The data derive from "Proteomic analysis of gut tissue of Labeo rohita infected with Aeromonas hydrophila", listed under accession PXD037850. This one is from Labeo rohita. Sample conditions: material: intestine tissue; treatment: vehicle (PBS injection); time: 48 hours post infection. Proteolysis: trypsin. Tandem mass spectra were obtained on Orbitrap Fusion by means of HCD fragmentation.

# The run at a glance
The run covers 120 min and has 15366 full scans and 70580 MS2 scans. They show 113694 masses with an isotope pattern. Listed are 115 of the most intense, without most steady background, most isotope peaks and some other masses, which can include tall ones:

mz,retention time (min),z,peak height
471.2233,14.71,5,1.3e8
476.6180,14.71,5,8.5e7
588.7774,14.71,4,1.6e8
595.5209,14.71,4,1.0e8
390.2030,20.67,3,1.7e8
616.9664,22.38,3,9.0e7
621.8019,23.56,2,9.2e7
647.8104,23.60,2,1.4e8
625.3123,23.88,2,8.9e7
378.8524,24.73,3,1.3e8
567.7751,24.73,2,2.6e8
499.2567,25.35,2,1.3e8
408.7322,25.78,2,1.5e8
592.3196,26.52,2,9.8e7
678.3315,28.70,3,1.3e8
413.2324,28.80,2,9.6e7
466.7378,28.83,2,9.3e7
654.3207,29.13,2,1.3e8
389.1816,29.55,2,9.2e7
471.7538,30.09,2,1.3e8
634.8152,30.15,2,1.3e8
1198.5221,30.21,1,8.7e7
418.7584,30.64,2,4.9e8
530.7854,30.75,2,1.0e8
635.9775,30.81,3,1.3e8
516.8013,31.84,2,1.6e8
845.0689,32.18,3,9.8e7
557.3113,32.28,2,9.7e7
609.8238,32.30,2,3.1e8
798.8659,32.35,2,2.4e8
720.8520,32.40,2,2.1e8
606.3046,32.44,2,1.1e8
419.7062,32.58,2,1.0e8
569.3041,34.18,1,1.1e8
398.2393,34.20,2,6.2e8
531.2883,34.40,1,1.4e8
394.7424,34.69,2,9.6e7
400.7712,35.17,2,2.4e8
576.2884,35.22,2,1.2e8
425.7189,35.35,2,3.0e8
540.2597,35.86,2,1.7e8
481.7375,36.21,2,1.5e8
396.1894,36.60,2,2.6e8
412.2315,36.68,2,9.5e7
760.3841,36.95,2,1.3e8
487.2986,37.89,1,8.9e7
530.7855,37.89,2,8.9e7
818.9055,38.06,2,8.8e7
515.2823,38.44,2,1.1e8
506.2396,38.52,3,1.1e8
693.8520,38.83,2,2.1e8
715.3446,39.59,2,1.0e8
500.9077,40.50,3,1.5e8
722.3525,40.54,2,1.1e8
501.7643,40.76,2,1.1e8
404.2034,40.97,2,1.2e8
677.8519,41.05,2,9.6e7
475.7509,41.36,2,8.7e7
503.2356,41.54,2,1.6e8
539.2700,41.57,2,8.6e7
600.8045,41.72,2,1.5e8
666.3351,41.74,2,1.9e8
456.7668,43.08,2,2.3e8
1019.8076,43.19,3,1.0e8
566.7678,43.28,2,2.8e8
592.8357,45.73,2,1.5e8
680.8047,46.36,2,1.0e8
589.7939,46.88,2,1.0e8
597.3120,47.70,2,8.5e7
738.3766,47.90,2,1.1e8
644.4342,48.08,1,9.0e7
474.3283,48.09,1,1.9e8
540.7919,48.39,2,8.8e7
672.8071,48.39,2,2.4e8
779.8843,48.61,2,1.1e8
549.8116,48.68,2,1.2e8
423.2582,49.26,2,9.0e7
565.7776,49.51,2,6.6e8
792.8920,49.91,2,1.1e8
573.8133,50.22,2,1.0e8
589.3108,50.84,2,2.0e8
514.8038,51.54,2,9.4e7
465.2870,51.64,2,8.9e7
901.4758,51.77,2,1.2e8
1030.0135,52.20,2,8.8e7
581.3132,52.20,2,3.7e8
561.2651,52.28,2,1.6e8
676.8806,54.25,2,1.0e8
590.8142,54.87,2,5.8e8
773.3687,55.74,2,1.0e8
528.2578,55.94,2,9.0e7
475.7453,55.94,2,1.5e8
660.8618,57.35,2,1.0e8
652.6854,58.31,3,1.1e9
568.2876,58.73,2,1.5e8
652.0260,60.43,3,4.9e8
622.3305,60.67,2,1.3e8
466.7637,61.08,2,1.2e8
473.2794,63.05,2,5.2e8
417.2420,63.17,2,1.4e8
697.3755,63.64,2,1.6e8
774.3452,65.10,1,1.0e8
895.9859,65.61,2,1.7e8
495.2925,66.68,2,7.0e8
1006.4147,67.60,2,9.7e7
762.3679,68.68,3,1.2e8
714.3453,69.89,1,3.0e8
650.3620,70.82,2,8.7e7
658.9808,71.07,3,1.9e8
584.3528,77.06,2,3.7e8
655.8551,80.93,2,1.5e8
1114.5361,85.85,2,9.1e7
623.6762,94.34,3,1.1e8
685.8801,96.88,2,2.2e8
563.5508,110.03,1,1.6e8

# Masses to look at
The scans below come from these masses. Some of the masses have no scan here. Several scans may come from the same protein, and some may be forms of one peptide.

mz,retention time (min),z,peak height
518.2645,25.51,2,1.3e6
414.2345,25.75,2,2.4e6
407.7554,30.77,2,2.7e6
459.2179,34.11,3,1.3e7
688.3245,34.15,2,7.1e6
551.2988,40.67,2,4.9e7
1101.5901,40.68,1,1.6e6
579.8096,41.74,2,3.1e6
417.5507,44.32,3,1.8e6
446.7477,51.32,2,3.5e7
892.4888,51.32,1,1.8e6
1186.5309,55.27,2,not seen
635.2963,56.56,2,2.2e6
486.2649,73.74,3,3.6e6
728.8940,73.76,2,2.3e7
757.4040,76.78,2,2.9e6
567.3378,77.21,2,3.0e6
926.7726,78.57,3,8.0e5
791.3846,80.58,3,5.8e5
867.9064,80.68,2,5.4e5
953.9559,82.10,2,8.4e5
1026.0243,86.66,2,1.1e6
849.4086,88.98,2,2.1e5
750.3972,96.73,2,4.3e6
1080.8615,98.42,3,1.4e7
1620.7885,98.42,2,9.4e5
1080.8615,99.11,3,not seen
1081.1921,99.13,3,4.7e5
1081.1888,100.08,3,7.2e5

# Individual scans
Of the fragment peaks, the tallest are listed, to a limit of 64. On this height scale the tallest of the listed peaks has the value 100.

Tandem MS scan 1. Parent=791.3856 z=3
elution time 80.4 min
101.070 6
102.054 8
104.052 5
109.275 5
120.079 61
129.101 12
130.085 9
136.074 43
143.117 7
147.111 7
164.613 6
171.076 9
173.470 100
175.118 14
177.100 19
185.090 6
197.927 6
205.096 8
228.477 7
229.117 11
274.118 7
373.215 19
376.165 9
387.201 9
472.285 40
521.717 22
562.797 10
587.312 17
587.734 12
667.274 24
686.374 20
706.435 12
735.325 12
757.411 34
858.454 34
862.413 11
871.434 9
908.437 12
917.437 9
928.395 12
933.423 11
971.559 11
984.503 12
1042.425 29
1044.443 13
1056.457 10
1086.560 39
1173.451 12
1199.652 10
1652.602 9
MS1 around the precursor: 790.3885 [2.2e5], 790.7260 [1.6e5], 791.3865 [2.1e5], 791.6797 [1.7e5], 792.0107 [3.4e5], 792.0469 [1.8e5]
Call: DHTNAQFNNMIDLTAVDVPTR, 99%
Fragment matches: y_1 175.12 | y_3 373.22 | y_4 472.29 | y_5 587.31 | y_6 686.37 | y_7 757.41 | y_8 858.45 | y_9 971.56 | y_10 1086.56 | y_11 1199.65 | y_16++ 917.44 | b_6 667.27 | b_8 928.40 | b_9 1042.43 | b_9++ 521.72 | b_10 1173.45 | y_16-H2O++ 908.44 | internal ID 229.12 | Imm-Q 101.07 | Imm-M 104.05 | Imm-F 120.08

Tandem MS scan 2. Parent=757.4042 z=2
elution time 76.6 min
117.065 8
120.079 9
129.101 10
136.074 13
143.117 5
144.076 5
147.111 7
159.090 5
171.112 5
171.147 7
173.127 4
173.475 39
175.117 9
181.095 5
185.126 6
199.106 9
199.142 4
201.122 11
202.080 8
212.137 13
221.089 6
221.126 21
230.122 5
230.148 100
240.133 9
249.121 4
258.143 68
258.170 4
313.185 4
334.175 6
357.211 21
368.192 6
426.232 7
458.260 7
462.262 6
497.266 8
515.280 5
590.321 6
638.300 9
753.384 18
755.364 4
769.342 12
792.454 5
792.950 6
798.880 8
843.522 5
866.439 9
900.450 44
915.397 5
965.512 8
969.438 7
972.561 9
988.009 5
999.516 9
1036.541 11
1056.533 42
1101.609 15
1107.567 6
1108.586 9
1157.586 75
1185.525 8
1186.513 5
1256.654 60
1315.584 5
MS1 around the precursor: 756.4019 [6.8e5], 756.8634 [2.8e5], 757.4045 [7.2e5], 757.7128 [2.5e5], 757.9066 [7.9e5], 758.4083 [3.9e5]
Call: [Carbamidomethyl]-SLVTGVFYQTVSR, 65%
Fragment matches: y_1 175.12 | y_4 462.26 | y_5 590.32 | y_6 753.38 | y_7 900.45 | y_8 999.52 | y_9 1056.53 | y_10 1157.59 | y_11 1256.65 | b_2 258.14 | b_3 357.21 | b_4 458.26 | b_5 515.28 | y_6-H2O++ 368.19 | b_2-H2O 240.13 | b_5-H2O 497.27 | a_1 117.07 | a_2 230.15 | internal VT-CO 173.13 | internal VT 201.12 | Imm-F 120.08 | Imm-Y 136.07

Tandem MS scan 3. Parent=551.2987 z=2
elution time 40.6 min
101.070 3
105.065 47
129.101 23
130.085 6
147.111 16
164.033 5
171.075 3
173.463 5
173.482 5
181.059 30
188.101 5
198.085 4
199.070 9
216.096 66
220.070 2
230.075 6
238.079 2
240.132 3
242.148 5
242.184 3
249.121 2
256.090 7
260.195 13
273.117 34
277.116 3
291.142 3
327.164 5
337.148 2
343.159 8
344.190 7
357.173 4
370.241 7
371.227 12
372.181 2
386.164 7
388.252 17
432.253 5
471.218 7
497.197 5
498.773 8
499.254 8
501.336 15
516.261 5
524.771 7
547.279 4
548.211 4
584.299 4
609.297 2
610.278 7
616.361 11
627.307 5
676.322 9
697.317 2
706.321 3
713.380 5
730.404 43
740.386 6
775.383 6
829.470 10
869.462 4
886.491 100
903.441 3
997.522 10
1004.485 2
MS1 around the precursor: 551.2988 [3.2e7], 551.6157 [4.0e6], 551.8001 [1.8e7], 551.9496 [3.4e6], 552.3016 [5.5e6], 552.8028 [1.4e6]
Call: SQGVNDIQIK, 99%
Fragment matches: y_1 147.11 | y_2 260.20 | y_3 388.25 | y_4 501.34 | y_5 616.36 | y_6 730.40 | y_7 829.47 | y_8 886.49 | b_2 216.10 | b_3 273.12 | b_4 372.18 | y_1-H2O 129.10 | y_1-NH3 130.09 | y_2-H2O 242.18 | y_3-H2O 370.24 | y_3-NH3 371.23 | y_6-NH3 713.38 | y_8-NH3 869.46 | y_9-NH3 997.52 | y_9-H2O++ 498.77 | b_2-H2O 198.09 | b_2-NH3 199.07 | b_3-NH3 256.09 | a_2 188.10 | a_4 344.19 | internal ND 230.08 | internal IQ 242.15 | internal NDI 343.16 | internal DIQ 357.17 | internal GVND 386.16 | internal NDIQ 471.22 | Imm-Q 101.07

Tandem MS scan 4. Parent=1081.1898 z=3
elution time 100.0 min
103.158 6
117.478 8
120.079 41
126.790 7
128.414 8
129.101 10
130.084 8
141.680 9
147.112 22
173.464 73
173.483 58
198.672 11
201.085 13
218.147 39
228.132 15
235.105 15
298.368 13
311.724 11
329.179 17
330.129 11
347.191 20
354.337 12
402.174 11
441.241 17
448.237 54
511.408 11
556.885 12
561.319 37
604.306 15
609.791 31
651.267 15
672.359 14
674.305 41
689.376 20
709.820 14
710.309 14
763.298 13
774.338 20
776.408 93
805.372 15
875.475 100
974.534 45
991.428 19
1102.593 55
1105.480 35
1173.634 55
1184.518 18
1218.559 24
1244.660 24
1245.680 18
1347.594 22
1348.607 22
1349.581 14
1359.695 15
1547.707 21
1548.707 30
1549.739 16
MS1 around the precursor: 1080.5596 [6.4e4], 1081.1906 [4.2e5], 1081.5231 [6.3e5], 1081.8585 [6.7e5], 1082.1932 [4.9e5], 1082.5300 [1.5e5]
Call: VGVGQYSNN[Deamidated]ANLEAEFSTDAAQVVSQITEAK, 55%; VGVGQYSN[Deamidated]NANLEAEFSTDAAQVVSQITEAK, 20%; VGVGQYSNNAN[Deamidated]LEAEFSTDAAQVVSQITEAK, 20%
The site of the modification is ambiguous.
Fragment matches, taking the likeliest candidate: y_1 147.11 | y_2 218.15 | y_3 347.19 | y_4 448.24 | y_5 561.32 | y_6 689.38 | y_7 776.41 | y_8 875.48 | y_9 974.53 | y_10 1102.59 | y_11 1173.63 | y_12 1244.66 | y_13 1359.70 | b_5 441.24 | b_6 604.31 | b_8 805.37 | b_10 991.43 | b_11 1105.48 | b_12 1218.56 | b_13 1347.59 | y_1-NH3 130.08 | y_3-H2O 329.18 | y_6-NH3 672.36 | b_7-NH3 674.31 | a_2 129.10 | internal EA 201.09 | internal NL 228.13 | internal FS 235.11 | internal EAE 330.13 | Imm-F 120.08 | b_13 iso1 1348.61

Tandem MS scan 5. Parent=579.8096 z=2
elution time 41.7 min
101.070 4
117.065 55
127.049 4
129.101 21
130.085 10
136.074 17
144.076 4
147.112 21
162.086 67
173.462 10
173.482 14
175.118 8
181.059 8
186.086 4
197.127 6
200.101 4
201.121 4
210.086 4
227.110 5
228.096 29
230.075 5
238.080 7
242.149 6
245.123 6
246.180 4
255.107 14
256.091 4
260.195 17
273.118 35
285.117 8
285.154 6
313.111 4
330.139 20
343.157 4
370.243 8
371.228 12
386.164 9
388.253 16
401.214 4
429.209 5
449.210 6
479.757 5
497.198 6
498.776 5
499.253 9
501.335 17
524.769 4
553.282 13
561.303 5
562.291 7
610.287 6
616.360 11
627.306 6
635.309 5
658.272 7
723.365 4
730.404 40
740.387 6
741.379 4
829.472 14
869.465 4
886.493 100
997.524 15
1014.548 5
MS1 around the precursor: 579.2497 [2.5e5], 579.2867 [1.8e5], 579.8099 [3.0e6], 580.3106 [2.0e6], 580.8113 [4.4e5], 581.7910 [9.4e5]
Relative to scan 3, this peptide measures about 57.02 Da heavier. Recurring here: scan 3's y_1, y_2, y_3, y_4, y_5, y_6, y_7 and y_8. Moved by the same mass: scan 3's b_2 to 273.12, b_3 to 330.14, b_4 to 429.21.
Call: [Carbamidomethyl]-SQGVNDIQIK, 85%
Fragment matches: y_1 147.11 | y_2 260.20 | y_3 388.25 | y_4 501.34 | y_5 616.36 | y_6 730.40 | y_7 829.47 | y_8 886.49 | y_9 1014.55 | b_2 273.12 | b_3 330.14 | b_4 429.21 | b_6 658.27 | y_1-H2O 129.10 | y_1-NH3 130.09 | y_3-H2O 370.24 | y_3-NH3 371.23 | y_8-NH3 869.47 | y_9-NH3 997.52 | y_9-H2O++ 498.78 | b_2-H2O 255.11 | b_2-NH3 256.09 | b_3-NH3 313.11 | a_1 117.07 | a_2 245.12 | a_4 401.21 | internal QG 186.09 | internal ND 230.08 | internal IQ 242.15 | internal QGV 285.15 | internal NDI 343.16 | internal GVND 386.16 | Imm-Q 101.07

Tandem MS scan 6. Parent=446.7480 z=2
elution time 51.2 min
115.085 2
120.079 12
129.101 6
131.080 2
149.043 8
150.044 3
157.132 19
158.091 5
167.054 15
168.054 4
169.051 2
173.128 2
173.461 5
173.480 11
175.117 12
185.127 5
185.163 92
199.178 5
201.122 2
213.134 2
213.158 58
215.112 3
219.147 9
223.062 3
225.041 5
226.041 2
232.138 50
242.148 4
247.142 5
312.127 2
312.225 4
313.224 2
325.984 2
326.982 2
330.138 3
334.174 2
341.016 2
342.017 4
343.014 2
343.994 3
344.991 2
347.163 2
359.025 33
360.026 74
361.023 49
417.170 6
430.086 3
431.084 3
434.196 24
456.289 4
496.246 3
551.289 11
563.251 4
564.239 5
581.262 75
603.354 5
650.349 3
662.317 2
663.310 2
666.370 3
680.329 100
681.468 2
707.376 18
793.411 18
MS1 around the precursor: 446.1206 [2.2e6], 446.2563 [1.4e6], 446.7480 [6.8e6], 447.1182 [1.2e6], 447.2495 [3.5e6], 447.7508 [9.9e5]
Call: VLVFSDGR, 99%
Fragment matches: y_1 175.12 | y_2 232.14 | y_3 347.16 | y_4 434.20 | y_5 581.26 | y_6 680.33 | y_7 793.41 | b_2 213.16 | b_3 312.23 | y_1-NH3 158.09 | y_2-NH3 215.11 | y_3-NH3 330.14 | y_4-NH3 417.17 | y_5-H2O 563.25 | y_5-NH3 564.24 | y_6-H2O 662.32 | a_2 185.16 | internal VF-CO 219.15 | internal VF 247.14 | internal VFS 334.17 | Imm-F 120.08

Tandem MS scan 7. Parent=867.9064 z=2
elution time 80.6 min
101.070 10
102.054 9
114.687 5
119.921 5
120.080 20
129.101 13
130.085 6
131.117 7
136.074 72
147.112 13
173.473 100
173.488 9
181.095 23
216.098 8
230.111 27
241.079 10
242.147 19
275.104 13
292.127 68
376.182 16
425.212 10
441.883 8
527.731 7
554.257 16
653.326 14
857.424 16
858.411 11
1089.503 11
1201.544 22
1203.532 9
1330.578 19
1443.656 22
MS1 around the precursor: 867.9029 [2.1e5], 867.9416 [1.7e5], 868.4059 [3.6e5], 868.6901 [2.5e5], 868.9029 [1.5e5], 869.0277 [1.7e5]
Call: YQLESQEGFVEFMK, 99%
Fragment matches: y_1 147.11 | y_3 425.21 | y_4 554.26 | y_5 653.33 | y_7 857.42 | y_10 1201.54 | y_11 1330.58 | y_12 1443.66 | b_2 292.13 | y_1-H2O 129.10 | y_1-NH3 130.09 | b_2-NH3 275.10 | internal SQ 216.10 | internal QL 242.15 | internal FVE 376.18 | Imm-Q 101.07 | Imm-E 102.05 | Imm-F 120.08 | Imm-Y 136.07

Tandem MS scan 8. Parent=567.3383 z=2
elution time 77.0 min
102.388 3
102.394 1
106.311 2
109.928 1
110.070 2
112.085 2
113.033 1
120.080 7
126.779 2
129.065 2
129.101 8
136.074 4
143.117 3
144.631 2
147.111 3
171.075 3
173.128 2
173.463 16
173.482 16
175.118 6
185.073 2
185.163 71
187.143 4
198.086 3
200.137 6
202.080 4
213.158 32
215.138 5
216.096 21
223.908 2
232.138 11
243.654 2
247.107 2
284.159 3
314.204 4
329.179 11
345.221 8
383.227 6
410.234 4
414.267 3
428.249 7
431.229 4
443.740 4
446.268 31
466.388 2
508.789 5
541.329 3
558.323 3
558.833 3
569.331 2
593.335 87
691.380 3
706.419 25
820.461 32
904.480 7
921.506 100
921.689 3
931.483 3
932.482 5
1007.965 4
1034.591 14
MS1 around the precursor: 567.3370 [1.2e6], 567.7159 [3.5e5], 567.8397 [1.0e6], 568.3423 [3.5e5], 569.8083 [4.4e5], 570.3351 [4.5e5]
Call: VLTNIFTIGR, 99%
Fragment matches: y_1 175.12 | y_2 232.14 | y_3 345.22 | y_4 446.27 | y_5 593.34 | y_6 706.42 | y_7 820.46 | y_8 921.51 | y_9 1034.59 | b_2 213.16 | b_3 314.20 | b_4 428.25 | b_5 541.33 | y_8-NH3 904.48 | y_9-H2O++ 508.79 | b_4-H2O 410.23 | a_2 185.16 | parent-H2O++ 558.32 | internal LT-CO 187.14 | internal TN-H2O 198.09 | internal LT 215.14 | internal TN 216.10 | internal LTN 329.18 | Imm-R-NH3 112.09 | Imm-F 120.08

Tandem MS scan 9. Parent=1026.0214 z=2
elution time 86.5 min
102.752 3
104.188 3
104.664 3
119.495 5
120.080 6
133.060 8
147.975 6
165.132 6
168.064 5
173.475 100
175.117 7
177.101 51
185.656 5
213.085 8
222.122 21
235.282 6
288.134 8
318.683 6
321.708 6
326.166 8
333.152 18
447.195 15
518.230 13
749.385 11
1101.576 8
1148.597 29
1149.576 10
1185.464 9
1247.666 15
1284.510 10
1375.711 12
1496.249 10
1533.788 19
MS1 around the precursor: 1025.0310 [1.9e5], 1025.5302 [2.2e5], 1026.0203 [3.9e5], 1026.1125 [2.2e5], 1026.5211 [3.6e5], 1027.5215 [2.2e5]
Call: [Carbamidomethyl]-FQNAGTQVTNALNFAIER, 40%
Fragment matches: y_1 175.12 | y_6 749.39 | y_10 1148.60 | y_11 1247.67 | y_12 1375.71 | y_14 1533.79 | b_2 333.15 | b_3 447.20 | b_4 518.23 | a_1 177.10 | Imm-F 120.08

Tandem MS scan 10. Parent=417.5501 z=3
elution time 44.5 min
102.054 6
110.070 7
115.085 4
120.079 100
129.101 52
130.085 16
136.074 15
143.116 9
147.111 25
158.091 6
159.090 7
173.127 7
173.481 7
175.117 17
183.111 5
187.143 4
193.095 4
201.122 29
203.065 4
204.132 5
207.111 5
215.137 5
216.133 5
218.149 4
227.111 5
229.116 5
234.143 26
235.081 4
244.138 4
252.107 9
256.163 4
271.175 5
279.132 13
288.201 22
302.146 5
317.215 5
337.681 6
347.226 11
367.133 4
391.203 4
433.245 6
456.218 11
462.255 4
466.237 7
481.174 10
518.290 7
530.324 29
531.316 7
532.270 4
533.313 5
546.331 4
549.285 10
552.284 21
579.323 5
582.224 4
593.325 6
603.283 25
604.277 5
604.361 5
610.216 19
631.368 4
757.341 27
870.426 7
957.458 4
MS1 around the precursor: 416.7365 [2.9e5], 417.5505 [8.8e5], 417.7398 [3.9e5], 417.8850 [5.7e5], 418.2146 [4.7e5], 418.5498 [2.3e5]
Call: FSRPDVSDLSK, 99%
Fragment matches: y_1 147.11 | y_2 234.14 | y_3 347.23 | y_4 462.26 | y_5 549.29 | y_10++ 552.28 | b_3 391.20 | b_5 603.28 | b_5++ 302.15 | y_1-H2O 129.10 | y_1-NH3 130.09 | y_2-H2O 216.13 | a_2 207.11 | internal SRPD 456.22 | Imm-F 120.08
Probable co-eluting peptide: NHDNEIIELR/3 at m/z 418.21, with y_1 175.12 | b_2 252.11 | y_2 288.20 | b_3 367.13 | b_4 481.17 | y_4 530.32 | b_5 610.22

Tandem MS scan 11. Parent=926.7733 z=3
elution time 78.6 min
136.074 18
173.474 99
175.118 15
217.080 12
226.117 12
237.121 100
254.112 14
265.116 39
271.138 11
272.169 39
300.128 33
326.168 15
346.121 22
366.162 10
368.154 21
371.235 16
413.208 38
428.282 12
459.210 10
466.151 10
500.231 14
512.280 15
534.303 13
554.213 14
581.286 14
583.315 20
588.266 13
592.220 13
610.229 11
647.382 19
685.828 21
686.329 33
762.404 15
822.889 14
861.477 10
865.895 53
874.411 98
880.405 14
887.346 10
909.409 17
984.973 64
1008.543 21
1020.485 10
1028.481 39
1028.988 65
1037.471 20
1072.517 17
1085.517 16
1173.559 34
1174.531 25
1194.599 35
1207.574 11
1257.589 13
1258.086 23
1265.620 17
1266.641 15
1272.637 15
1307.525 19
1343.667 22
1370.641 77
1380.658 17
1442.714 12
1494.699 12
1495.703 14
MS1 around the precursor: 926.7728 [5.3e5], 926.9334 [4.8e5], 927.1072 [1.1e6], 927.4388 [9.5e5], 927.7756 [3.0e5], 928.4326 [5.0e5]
Call: TYTDELSPLDSSVPVHQAANWYER, 90%
Fragment matches: y_1 175.12 | y_7 909.41 | y_8 1037.47 | y_9 1174.53 | y_11 1370.64 | y_11++ 685.83 | y_17++ 984.97 | y_18++ 1028.48 | y_22++ 1257.59 | b_2 265.12 | b_3 366.16 | b_5 610.23 | b_9 1020.49 | b_5-H2O 592.22 | a_2 237.12 | internal QAA 271.14 | internal PLD 326.17 | internal TDE 346.12 | internal PLDSS 500.23 | Imm-Y 136.07 | y_11++ iso1 686.33 | y_18++ iso1 1028.99 | y_22++ iso1 1258.09

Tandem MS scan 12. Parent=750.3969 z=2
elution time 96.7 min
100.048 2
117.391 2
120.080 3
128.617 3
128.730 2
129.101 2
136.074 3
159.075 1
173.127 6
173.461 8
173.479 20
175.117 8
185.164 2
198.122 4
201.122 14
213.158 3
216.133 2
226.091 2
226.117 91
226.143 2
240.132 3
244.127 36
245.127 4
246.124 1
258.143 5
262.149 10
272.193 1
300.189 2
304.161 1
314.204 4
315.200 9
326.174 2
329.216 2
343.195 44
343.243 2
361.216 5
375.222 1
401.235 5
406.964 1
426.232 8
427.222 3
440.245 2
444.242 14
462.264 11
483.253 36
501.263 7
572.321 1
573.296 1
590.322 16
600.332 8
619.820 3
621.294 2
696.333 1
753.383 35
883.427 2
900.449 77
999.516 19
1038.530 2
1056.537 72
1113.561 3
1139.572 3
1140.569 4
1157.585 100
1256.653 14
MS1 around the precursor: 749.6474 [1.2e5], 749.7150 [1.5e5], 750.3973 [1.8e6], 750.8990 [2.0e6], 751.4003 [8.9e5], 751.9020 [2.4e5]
Call: [Carbamyl]-SLVTGVFYQTVSR, 90%
Fragment matches: y_1 175.12 | y_2 262.15 | y_3 361.22 | y_4 462.26 | y_5 590.32 | y_6 753.38 | y_7 900.45 | y_8 999.52 | y_9 1056.54 | y_10 1157.59 | y_11 1256.65 | b_2 244.13 | b_3 343.20 | b_4 444.24 | b_5 501.26 | b_6 600.33 | b_10 1139.57 | y_5-NH3 573.30 | y_7-NH3 883.43 | y_10-NH3 1140.57 | y_11-H2O++ 619.82 | b_2-H2O 226.12 | b_4-H2O 426.23 | b_5-H2O 483.25 | a_2 216.13 | a_3 315.20 | internal TG 159.08 | internal VT-CO 173.13 | internal LV-CO 185.16 | internal VT 201.12 | internal LV 213.16 | internal VTG-H2O 240.13 | internal VTG 258.14 | internal GVF 304.16 | internal LVT 314.20 | Imm-F 120.08 | Imm-Y 136.07

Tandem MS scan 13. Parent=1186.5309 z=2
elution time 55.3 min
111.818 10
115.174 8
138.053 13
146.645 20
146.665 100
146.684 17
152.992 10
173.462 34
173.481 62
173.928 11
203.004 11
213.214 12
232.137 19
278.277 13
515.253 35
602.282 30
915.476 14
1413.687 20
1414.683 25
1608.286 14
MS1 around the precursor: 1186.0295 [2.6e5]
Call: VC[Carbamidomethyl]DPDQDQPSNAEVTLSPADGR picked at isotope +1, 60%
Fragment matches: y_2 232.14 | y_5 515.25 | y_6 602.28 | y_9 915.48 | y_14 1413.69 | y_14 iso1 1414.68

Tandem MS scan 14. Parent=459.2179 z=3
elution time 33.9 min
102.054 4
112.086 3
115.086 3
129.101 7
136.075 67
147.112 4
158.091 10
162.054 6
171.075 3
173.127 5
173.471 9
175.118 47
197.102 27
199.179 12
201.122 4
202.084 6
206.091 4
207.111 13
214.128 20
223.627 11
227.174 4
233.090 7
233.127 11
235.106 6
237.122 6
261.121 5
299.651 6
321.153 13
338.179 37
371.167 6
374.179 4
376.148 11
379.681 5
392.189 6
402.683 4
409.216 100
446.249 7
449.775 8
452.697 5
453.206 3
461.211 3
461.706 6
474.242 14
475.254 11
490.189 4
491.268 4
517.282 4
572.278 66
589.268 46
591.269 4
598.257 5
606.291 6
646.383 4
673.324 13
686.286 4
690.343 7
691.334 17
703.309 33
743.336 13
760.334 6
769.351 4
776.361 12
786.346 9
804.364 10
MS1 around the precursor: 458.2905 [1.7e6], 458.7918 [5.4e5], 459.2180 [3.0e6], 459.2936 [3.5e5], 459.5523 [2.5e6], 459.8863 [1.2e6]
Call: GRPYDNTYAYR, 99%
Fragment matches: y_1 175.12 | y_2 338.18 | y_3 409.22 | y_4 572.28 | y_5 673.32 | b_2 214.13 | b_4 474.24 | b_5 589.27 | b_6 703.31 | b_7 804.36 | b_7++ 402.68 | y_1-NH3 158.09 | y_2-NH3 321.15 | y_3-NH3 392.19 | y_6-H2O 769.35 | b_2-NH3 197.10 | b_6-NH3 686.29 | b_7-H2O 786.35 | a_4 446.25 | a_7 776.36 | parent-H2O+++ 453.21 | internal YA-CO 207.11 | internal PY-CO 233.13 | internal YA 235.11 | internal PY 261.12 | internal PYD 376.15 | internal PYDN 490.19 | Imm-R-NH3 112.09 | Imm-Y 136.08

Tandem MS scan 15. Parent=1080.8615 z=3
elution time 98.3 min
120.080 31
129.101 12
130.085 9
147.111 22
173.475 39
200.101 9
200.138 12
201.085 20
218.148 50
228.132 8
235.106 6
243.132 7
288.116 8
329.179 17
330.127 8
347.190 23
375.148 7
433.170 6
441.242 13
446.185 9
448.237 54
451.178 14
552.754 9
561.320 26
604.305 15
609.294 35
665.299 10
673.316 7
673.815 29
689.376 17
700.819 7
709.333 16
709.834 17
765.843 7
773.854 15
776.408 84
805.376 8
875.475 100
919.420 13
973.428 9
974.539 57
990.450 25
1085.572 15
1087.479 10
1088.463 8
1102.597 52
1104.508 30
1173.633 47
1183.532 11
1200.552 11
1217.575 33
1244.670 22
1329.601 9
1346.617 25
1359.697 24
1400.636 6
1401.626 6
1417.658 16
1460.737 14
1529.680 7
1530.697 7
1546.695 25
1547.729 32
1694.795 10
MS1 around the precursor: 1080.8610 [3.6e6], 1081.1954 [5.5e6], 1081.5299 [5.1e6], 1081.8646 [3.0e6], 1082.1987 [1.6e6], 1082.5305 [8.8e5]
Call: VGVGQYSNNANLEAEFSTDAAQVVSQITEAK, 99%
Fragment matches: y_1 147.11 | y_2 218.15 | y_3 347.19 | y_4 448.24 | y_5 561.32 | y_6 689.38 | y_7 776.41 | y_8 875.48 | y_9 974.54 | y_10 1102.60 | y_11 1173.63 | y_12 1244.67 | y_13 1359.70 | y_14 1460.74 | b_5 441.24 | b_6 604.31 | b_8 805.38 | b_9 919.42 | b_10 990.45 | b_11 1104.51 | b_12 1217.58 | b_13 1346.62 | b_14 1417.66 | b_15 1546.70 | y_1-NH3 130.09 | y_2-H2O 200.14 | y_3-H2O 329.18 | y_10-NH3 1085.57 | b_7-H2O 673.32 | b_10-NH3 973.43 | b_11-NH3 1087.48 | b_12-NH3 1200.55 | b_13-NH3 1329.60 | b_14-NH3 1400.64 | b_15-NH3 1529.68 | a_2 129.10 | internal AQ 200.10 | internal EA 201.09 | internal NL 228.13 | internal FS 235.11 | internal LE 243.13 | internal TDA 288.12 | internal EAE 330.13 | internal STDA 375.15 | internal FSTD 451.18 | Imm-F 120.08

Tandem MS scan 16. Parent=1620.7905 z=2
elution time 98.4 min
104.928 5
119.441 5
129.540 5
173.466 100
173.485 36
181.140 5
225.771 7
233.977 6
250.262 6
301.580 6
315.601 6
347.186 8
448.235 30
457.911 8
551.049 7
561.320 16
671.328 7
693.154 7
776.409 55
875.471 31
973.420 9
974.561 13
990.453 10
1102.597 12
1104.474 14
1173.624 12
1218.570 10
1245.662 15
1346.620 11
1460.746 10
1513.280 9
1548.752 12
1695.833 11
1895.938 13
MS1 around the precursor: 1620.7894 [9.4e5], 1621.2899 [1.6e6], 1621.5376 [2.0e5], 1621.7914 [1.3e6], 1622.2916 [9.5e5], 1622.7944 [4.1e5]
The same neutral mass as scan 15, at another charge and at about the same time. The peaks in common include that scan's y_4, y_5, y_7, y_8, y_9, y_10, y_11 and y_14.
Call: VGVGQYSNNANLEAEFSTDAAQVVSQITEAK, 90%
Fragment matches: y_3 347.19 | y_4 448.24 | y_5 561.32 | y_7 776.41 | y_8 875.47 | y_9 974.56 | y_10 1102.60 | y_11 1173.62 | y_14 1460.75 | y_23++ 1218.57 | b_10 990.45 | b_11 1104.47 | b_13 1346.62 | b_10-NH3 973.42

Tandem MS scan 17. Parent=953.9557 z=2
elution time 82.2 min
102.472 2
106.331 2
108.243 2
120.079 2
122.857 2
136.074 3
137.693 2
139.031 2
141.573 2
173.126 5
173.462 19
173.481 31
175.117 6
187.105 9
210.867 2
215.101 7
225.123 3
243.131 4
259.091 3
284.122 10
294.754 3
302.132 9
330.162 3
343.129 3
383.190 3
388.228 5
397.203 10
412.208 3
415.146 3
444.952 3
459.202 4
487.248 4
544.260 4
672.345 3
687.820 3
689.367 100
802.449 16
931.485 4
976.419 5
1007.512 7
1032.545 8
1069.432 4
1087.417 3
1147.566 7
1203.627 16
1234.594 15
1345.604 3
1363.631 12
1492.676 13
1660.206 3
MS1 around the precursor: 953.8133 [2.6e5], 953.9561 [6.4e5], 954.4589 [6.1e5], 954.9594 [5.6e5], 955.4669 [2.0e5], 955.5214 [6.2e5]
Call: DVSIEESDTEIPGFNVR, 99%
Fragment matches: y_1 175.12 | y_3 388.23 | y_6 689.37 | y_7 802.45 | y_8 931.49 | y_9 1032.55 | y_10 1147.57 | y_11 1234.59 | y_12 1363.63 | y_13 1492.68 | b_2 215.10 | b_3 302.13 | b_5 544.26 | y_6-NH3 672.35 | b_3-H2O 284.12 | b_4-H2O 397.20 | a_2 187.11 | internal IE-H2O 225.12 | internal IE 243.13 | internal EE 259.09 | internal SIE 330.16 | internal SIEE 459.20 | Imm-F 120.08

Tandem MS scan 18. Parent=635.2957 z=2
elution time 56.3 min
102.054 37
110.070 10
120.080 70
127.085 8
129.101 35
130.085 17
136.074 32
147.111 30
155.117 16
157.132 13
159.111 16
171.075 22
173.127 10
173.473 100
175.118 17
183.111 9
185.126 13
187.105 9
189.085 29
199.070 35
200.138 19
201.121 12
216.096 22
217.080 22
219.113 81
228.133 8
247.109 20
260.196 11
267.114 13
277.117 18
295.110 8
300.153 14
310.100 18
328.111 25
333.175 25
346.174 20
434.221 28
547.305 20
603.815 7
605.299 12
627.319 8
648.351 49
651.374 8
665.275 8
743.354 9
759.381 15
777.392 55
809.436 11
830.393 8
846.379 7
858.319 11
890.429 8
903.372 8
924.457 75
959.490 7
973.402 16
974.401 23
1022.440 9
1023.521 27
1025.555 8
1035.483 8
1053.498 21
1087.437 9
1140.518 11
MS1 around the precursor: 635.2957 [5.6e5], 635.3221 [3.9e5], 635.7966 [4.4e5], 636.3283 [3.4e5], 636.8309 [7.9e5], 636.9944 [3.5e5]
Call: ESEFETLTGEK, 99%
Fragment matches: y_1 147.11 | y_3 333.18 | y_4 434.22 | y_5 547.31 | y_6 648.35 | y_7 777.39 | y_8 924.46 | y_9 1053.50 | b_2 217.08 | y_1-H2O 129.10 | y_1-NH3 130.09 | y_7-H2O 759.38 | y_9-H2O 1035.48 | b_2-H2O 199.07 | b_3-H2O 328.11 | a_1 102.05 | a_2 189.09 | internal EF 277.12 | Imm-F 120.08

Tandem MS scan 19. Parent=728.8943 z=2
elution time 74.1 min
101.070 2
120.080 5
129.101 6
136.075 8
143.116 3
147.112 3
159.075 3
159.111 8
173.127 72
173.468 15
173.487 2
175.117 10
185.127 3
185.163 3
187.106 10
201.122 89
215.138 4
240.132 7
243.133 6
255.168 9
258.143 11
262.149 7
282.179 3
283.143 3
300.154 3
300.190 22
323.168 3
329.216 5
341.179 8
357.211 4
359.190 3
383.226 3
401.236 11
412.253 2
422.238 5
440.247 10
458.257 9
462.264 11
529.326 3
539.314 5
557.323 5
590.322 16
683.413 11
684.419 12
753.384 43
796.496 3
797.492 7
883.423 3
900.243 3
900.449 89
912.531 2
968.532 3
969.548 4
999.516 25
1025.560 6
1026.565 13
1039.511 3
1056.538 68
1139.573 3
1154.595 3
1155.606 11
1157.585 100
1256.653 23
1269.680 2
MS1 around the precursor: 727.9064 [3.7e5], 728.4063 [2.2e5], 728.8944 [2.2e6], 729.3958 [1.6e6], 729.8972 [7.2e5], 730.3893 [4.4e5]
Relative to scan 12, this peptide measures about 43.01 Da lighter. Recurring here: that scan's y_4, y_5, y_6, y_7, y_8, y_9, y_10 and y_11. Shifted by that mass: scan 12's b_2 to 201.12, b_3 to 300.19, b_4 to 401.24, b_5 to 458.26, b_6 to 557.32.
Call: SLVTGVFYQTVSR, 99%
Fragment matches: y_1 175.12 | y_2 262.15 | y_4 462.26 | y_5 590.32 | y_6 753.38 | y_7 900.45 | y_8 999.52 | y_9 1056.54 | y_10 1157.59 | y_11 1256.65 | b_2 201.12 | b_3 300.19 | b_4 401.24 | b_5 458.26 | b_6 557.32 | y_7-NH3 883.42 | y_9-NH3 1039.51 | y_10-H2O 1139.57 | b_3-H2O 282.18 | b_4-H2O 383.23 | b_5-H2O 440.25 | b_6-H2O 539.31 | a_2 173.13 | internal TG 159.08 | internal VS-CO 159.11 | internal VS 187.11 | internal VTG-H2O 240.13 | internal VTG 258.14 | internal VTGV 357.21 | Imm-Q 101.07 | Imm-F 120.08 | Imm-Y 136.08

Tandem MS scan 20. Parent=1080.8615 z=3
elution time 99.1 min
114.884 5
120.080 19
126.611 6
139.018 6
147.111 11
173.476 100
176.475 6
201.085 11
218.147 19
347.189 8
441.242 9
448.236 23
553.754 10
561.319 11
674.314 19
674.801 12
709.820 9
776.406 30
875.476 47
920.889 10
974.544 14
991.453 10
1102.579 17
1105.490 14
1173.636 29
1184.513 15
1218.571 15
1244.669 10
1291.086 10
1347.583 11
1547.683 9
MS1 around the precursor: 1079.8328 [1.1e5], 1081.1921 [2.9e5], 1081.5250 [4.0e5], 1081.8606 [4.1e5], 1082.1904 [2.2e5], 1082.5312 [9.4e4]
Same precursor as scan 15. Shared peaks include that scan's y_3, y_4, y_5, y_7, y_8, y_9, y_11 and y_12.
Call: VGVGQYSNNANLEAEFSTDAAQVVSQITEAK, 90%
Fragment matches: y_1 147.11 | y_2 218.15 | y_3 347.19 | y_4 448.24 | y_5 561.32 | y_7 776.41 | y_8 875.48 | y_9 974.54 | y_11 1173.64 | y_12 1244.67 | b_5 441.24 | b_7-NH3 674.31 | internal EA 201.09 | Imm-F 120.08

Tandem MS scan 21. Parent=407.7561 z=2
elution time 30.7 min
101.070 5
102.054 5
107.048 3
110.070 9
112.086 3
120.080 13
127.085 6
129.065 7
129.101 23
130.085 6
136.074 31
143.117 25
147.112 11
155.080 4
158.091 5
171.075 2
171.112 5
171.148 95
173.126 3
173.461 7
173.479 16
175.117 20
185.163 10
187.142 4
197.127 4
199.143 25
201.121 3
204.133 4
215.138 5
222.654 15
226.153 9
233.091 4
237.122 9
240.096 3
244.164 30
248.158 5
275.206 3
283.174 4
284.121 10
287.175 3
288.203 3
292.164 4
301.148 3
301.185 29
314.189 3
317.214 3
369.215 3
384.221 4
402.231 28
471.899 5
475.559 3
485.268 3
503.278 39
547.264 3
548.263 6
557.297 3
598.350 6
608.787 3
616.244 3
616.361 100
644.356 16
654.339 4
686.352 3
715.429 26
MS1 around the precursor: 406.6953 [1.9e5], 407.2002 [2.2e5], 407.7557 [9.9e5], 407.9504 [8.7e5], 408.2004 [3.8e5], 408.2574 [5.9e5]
Call: VVITTGPK, 99%
Fragment matches: y_1 147.11 | y_2 244.16 | y_3 301.19 | y_4 402.23 | y_5 503.28 | y_6 616.36 | y_7 715.43 | b_2 199.14 | y_1-H2O 129.10 | y_1-NH3 130.09 | y_2-H2O 226.15 | y_3-H2O 283.17 | y_4-H2O 384.22 | y_5-H2O 485.27 | y_6-H2O 598.35 | a_2 171.15 | internal GP-CO 127.09 | internal GP 155.08 | internal IT-CO 187.14 | internal IT-H2O 197.13 | internal IT 215.14

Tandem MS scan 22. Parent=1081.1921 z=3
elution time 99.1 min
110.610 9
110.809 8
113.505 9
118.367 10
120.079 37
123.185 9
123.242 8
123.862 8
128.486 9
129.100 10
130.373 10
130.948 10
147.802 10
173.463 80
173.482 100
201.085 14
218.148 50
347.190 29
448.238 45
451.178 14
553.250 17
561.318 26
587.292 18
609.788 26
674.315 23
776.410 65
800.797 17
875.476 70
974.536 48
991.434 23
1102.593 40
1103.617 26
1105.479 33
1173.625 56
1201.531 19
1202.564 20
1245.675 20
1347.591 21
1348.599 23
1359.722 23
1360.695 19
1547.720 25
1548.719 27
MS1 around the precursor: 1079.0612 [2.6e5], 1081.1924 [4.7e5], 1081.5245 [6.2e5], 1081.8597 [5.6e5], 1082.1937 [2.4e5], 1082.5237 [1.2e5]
Call: VGVGQYSN[Deamidated]NANLEAEFSTDAAQVVSQITEAK, 45%; VGVGQYSNN[Deamidated]ANLEAEFSTDAAQVVSQITEAK, 35%; VGVGQ[Deamidated]YSNNANLEAEFSTDAAQVVSQITEAK, 5%
The site of the modification is ambiguous.
Fragment matches, taking the likeliest candidate: y_2 218.15 | y_3 347.19 | y_4 448.24 | y_5 561.32 | y_7 776.41 | y_8 875.48 | y_9 974.54 | y_10 1102.59 | y_11 1173.63 | y_13 1359.72 | b_10 991.43 | b_11 1105.48 | b_13 1347.59 | b_15 1547.72 | b_6-NH3 587.29 | b_7-NH3 674.32 | b_12-NH3 1201.53 | a_2 129.10 | internal EA 201.09 | internal FSTD 451.18 | Imm-F 120.08 | b_13 iso1 1348.60 | b_15 iso1 1548.72

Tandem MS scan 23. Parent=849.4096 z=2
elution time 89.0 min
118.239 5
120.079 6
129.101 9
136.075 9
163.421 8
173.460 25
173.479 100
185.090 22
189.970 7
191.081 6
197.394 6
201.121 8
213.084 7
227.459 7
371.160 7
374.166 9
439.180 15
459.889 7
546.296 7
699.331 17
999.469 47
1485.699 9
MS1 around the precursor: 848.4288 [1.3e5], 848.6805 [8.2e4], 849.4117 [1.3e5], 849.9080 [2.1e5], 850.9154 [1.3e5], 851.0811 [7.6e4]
Call: DPPEFIPSAFTEYGK, 60%
Fragment matches: y_9 999.47 | y_13 1485.70 | b_2 213.08 | b_4 439.18 | b_6 699.33 | y_1-H2O 129.10 | a_2 185.09 | internal PEF 374.17 | Imm-F 120.08 | Imm-Y 136.08

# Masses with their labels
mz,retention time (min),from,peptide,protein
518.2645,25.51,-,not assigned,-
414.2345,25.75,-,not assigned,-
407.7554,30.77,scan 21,VVITTGPK,Fatty acid binding 1 (A0A498NEM5)
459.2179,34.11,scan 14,GRPYDNTYAYR,TDO2
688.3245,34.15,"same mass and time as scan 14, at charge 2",GRPYDNTYAYR,TDO2
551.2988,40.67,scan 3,SQGVNDIQIK,TDO2
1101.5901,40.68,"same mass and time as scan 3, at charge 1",SQGVNDIQIK,TDO2
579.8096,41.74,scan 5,[Carbamidomethyl]-SQGVNDIQIK,TDO2
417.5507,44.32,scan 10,FSRPDVSDLSK,PRA1 family protein (A0ABQ8LHA5)
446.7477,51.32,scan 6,VLVFSDGR,TDO2
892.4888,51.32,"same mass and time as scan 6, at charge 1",VLVFSDGR,TDO2
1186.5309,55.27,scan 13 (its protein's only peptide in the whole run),VC[Carbamidomethyl]DPDQDQPSNAEVTLSPADGR picked at isotope +1 (uncertain),"Coronin (A0A498N901), if the peptide is right (rests on one peptide)"
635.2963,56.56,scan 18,ESEFETLTGEK,Fatty acid binding 1 (A0A498NEM5)
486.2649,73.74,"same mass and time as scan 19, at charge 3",SLVTGVFYQTVSR,TDO2
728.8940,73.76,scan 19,SLVTGVFYQTVSR,TDO2
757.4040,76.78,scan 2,[Carbamidomethyl]-SLVTGVFYQTVSR (uncertain),"TDO2, if the peptide is right"
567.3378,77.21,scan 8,VLTNIFTIGR,Fatty acid binding 1 (A0A498NEM5)
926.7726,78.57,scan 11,TYTDELSPLDSSVPVHQAANWYER,"NADH dehydrogenase [ubiquinone] iron-sulfur protein 3, mitochondrial (A0ABQ8MI59)"
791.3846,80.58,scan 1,DHTNAQFNNMIDLTAVDVPTR,"NADH dehydrogenase [ubiquinone] iron-sulfur protein 3, mitochondrial (A0ABQ8MI59)"
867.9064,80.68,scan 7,YQLESQEGFVEFMK,Fatty acid binding 1 (A0A498NEM5)
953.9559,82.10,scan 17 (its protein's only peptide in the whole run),DVSIEESDTEIPGFNVR,carbonic anhydrase (A0A498M2C6) (rests on one peptide)
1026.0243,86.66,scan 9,[Carbamidomethyl]-FQNAGTQVTNALNFAIER (only a guess),"TDO2, if the peptide is right"
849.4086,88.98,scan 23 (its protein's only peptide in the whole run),DPPEFIPSAFTEYGK (uncertain),"Allantoate amidinohydrolase (A0A498MID2), if the peptide is right (rests on one peptide)"
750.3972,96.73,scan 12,[Carbamyl]-SLVTGVFYQTVSR,TDO2
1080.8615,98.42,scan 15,VGVGQYSNNANLEAEFSTDAAQVVSQITEAK,TDO2
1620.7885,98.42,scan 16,VGVGQYSNNANLEAEFSTDAAQVVSQITEAK,TDO2
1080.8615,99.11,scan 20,VGVGQYSNNANLEAEFSTDAAQVVSQITEAK,TDO2
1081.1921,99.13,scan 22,VGVGQYSN[Deamidated]NANLEAEFSTDAAQVVSQITEAK (site uncertain),TDO2
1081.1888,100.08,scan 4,VGVGQYSNN[Deamidated]ANLEAEFSTDAAQVVSQITEAK (site uncertain),TDO2

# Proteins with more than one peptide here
- Scans 1 and 11: 2 peptides of NADH dehydrogenase [ubiquinone] iron-sulfur protein 3, mitochondrial (H4Q32_001439, A0ABQ8MI59). These scans cover residues 283-303 and 326-349 of its 443 residues.
- Scans 3, 4, 5, 6, 12, 14, 15, 16, 19, 20 and 22: 5 peptides of Tryptophan 2,3-dioxygenase (TDO2, A0A498NRY6). These scans cover residues 1132-1162, 1191-1208, 1242-1252 and 1262-1274 of its 1278 residues. Scans 2 and 9 may belong here too.
- Scans 7, 8, 18 and 21: 4 peptides of Fatty acid binding 1 (ROHU_019238, A0A498NEM5). These scans cover residues 7-20 and 50-78 of its 128 residues.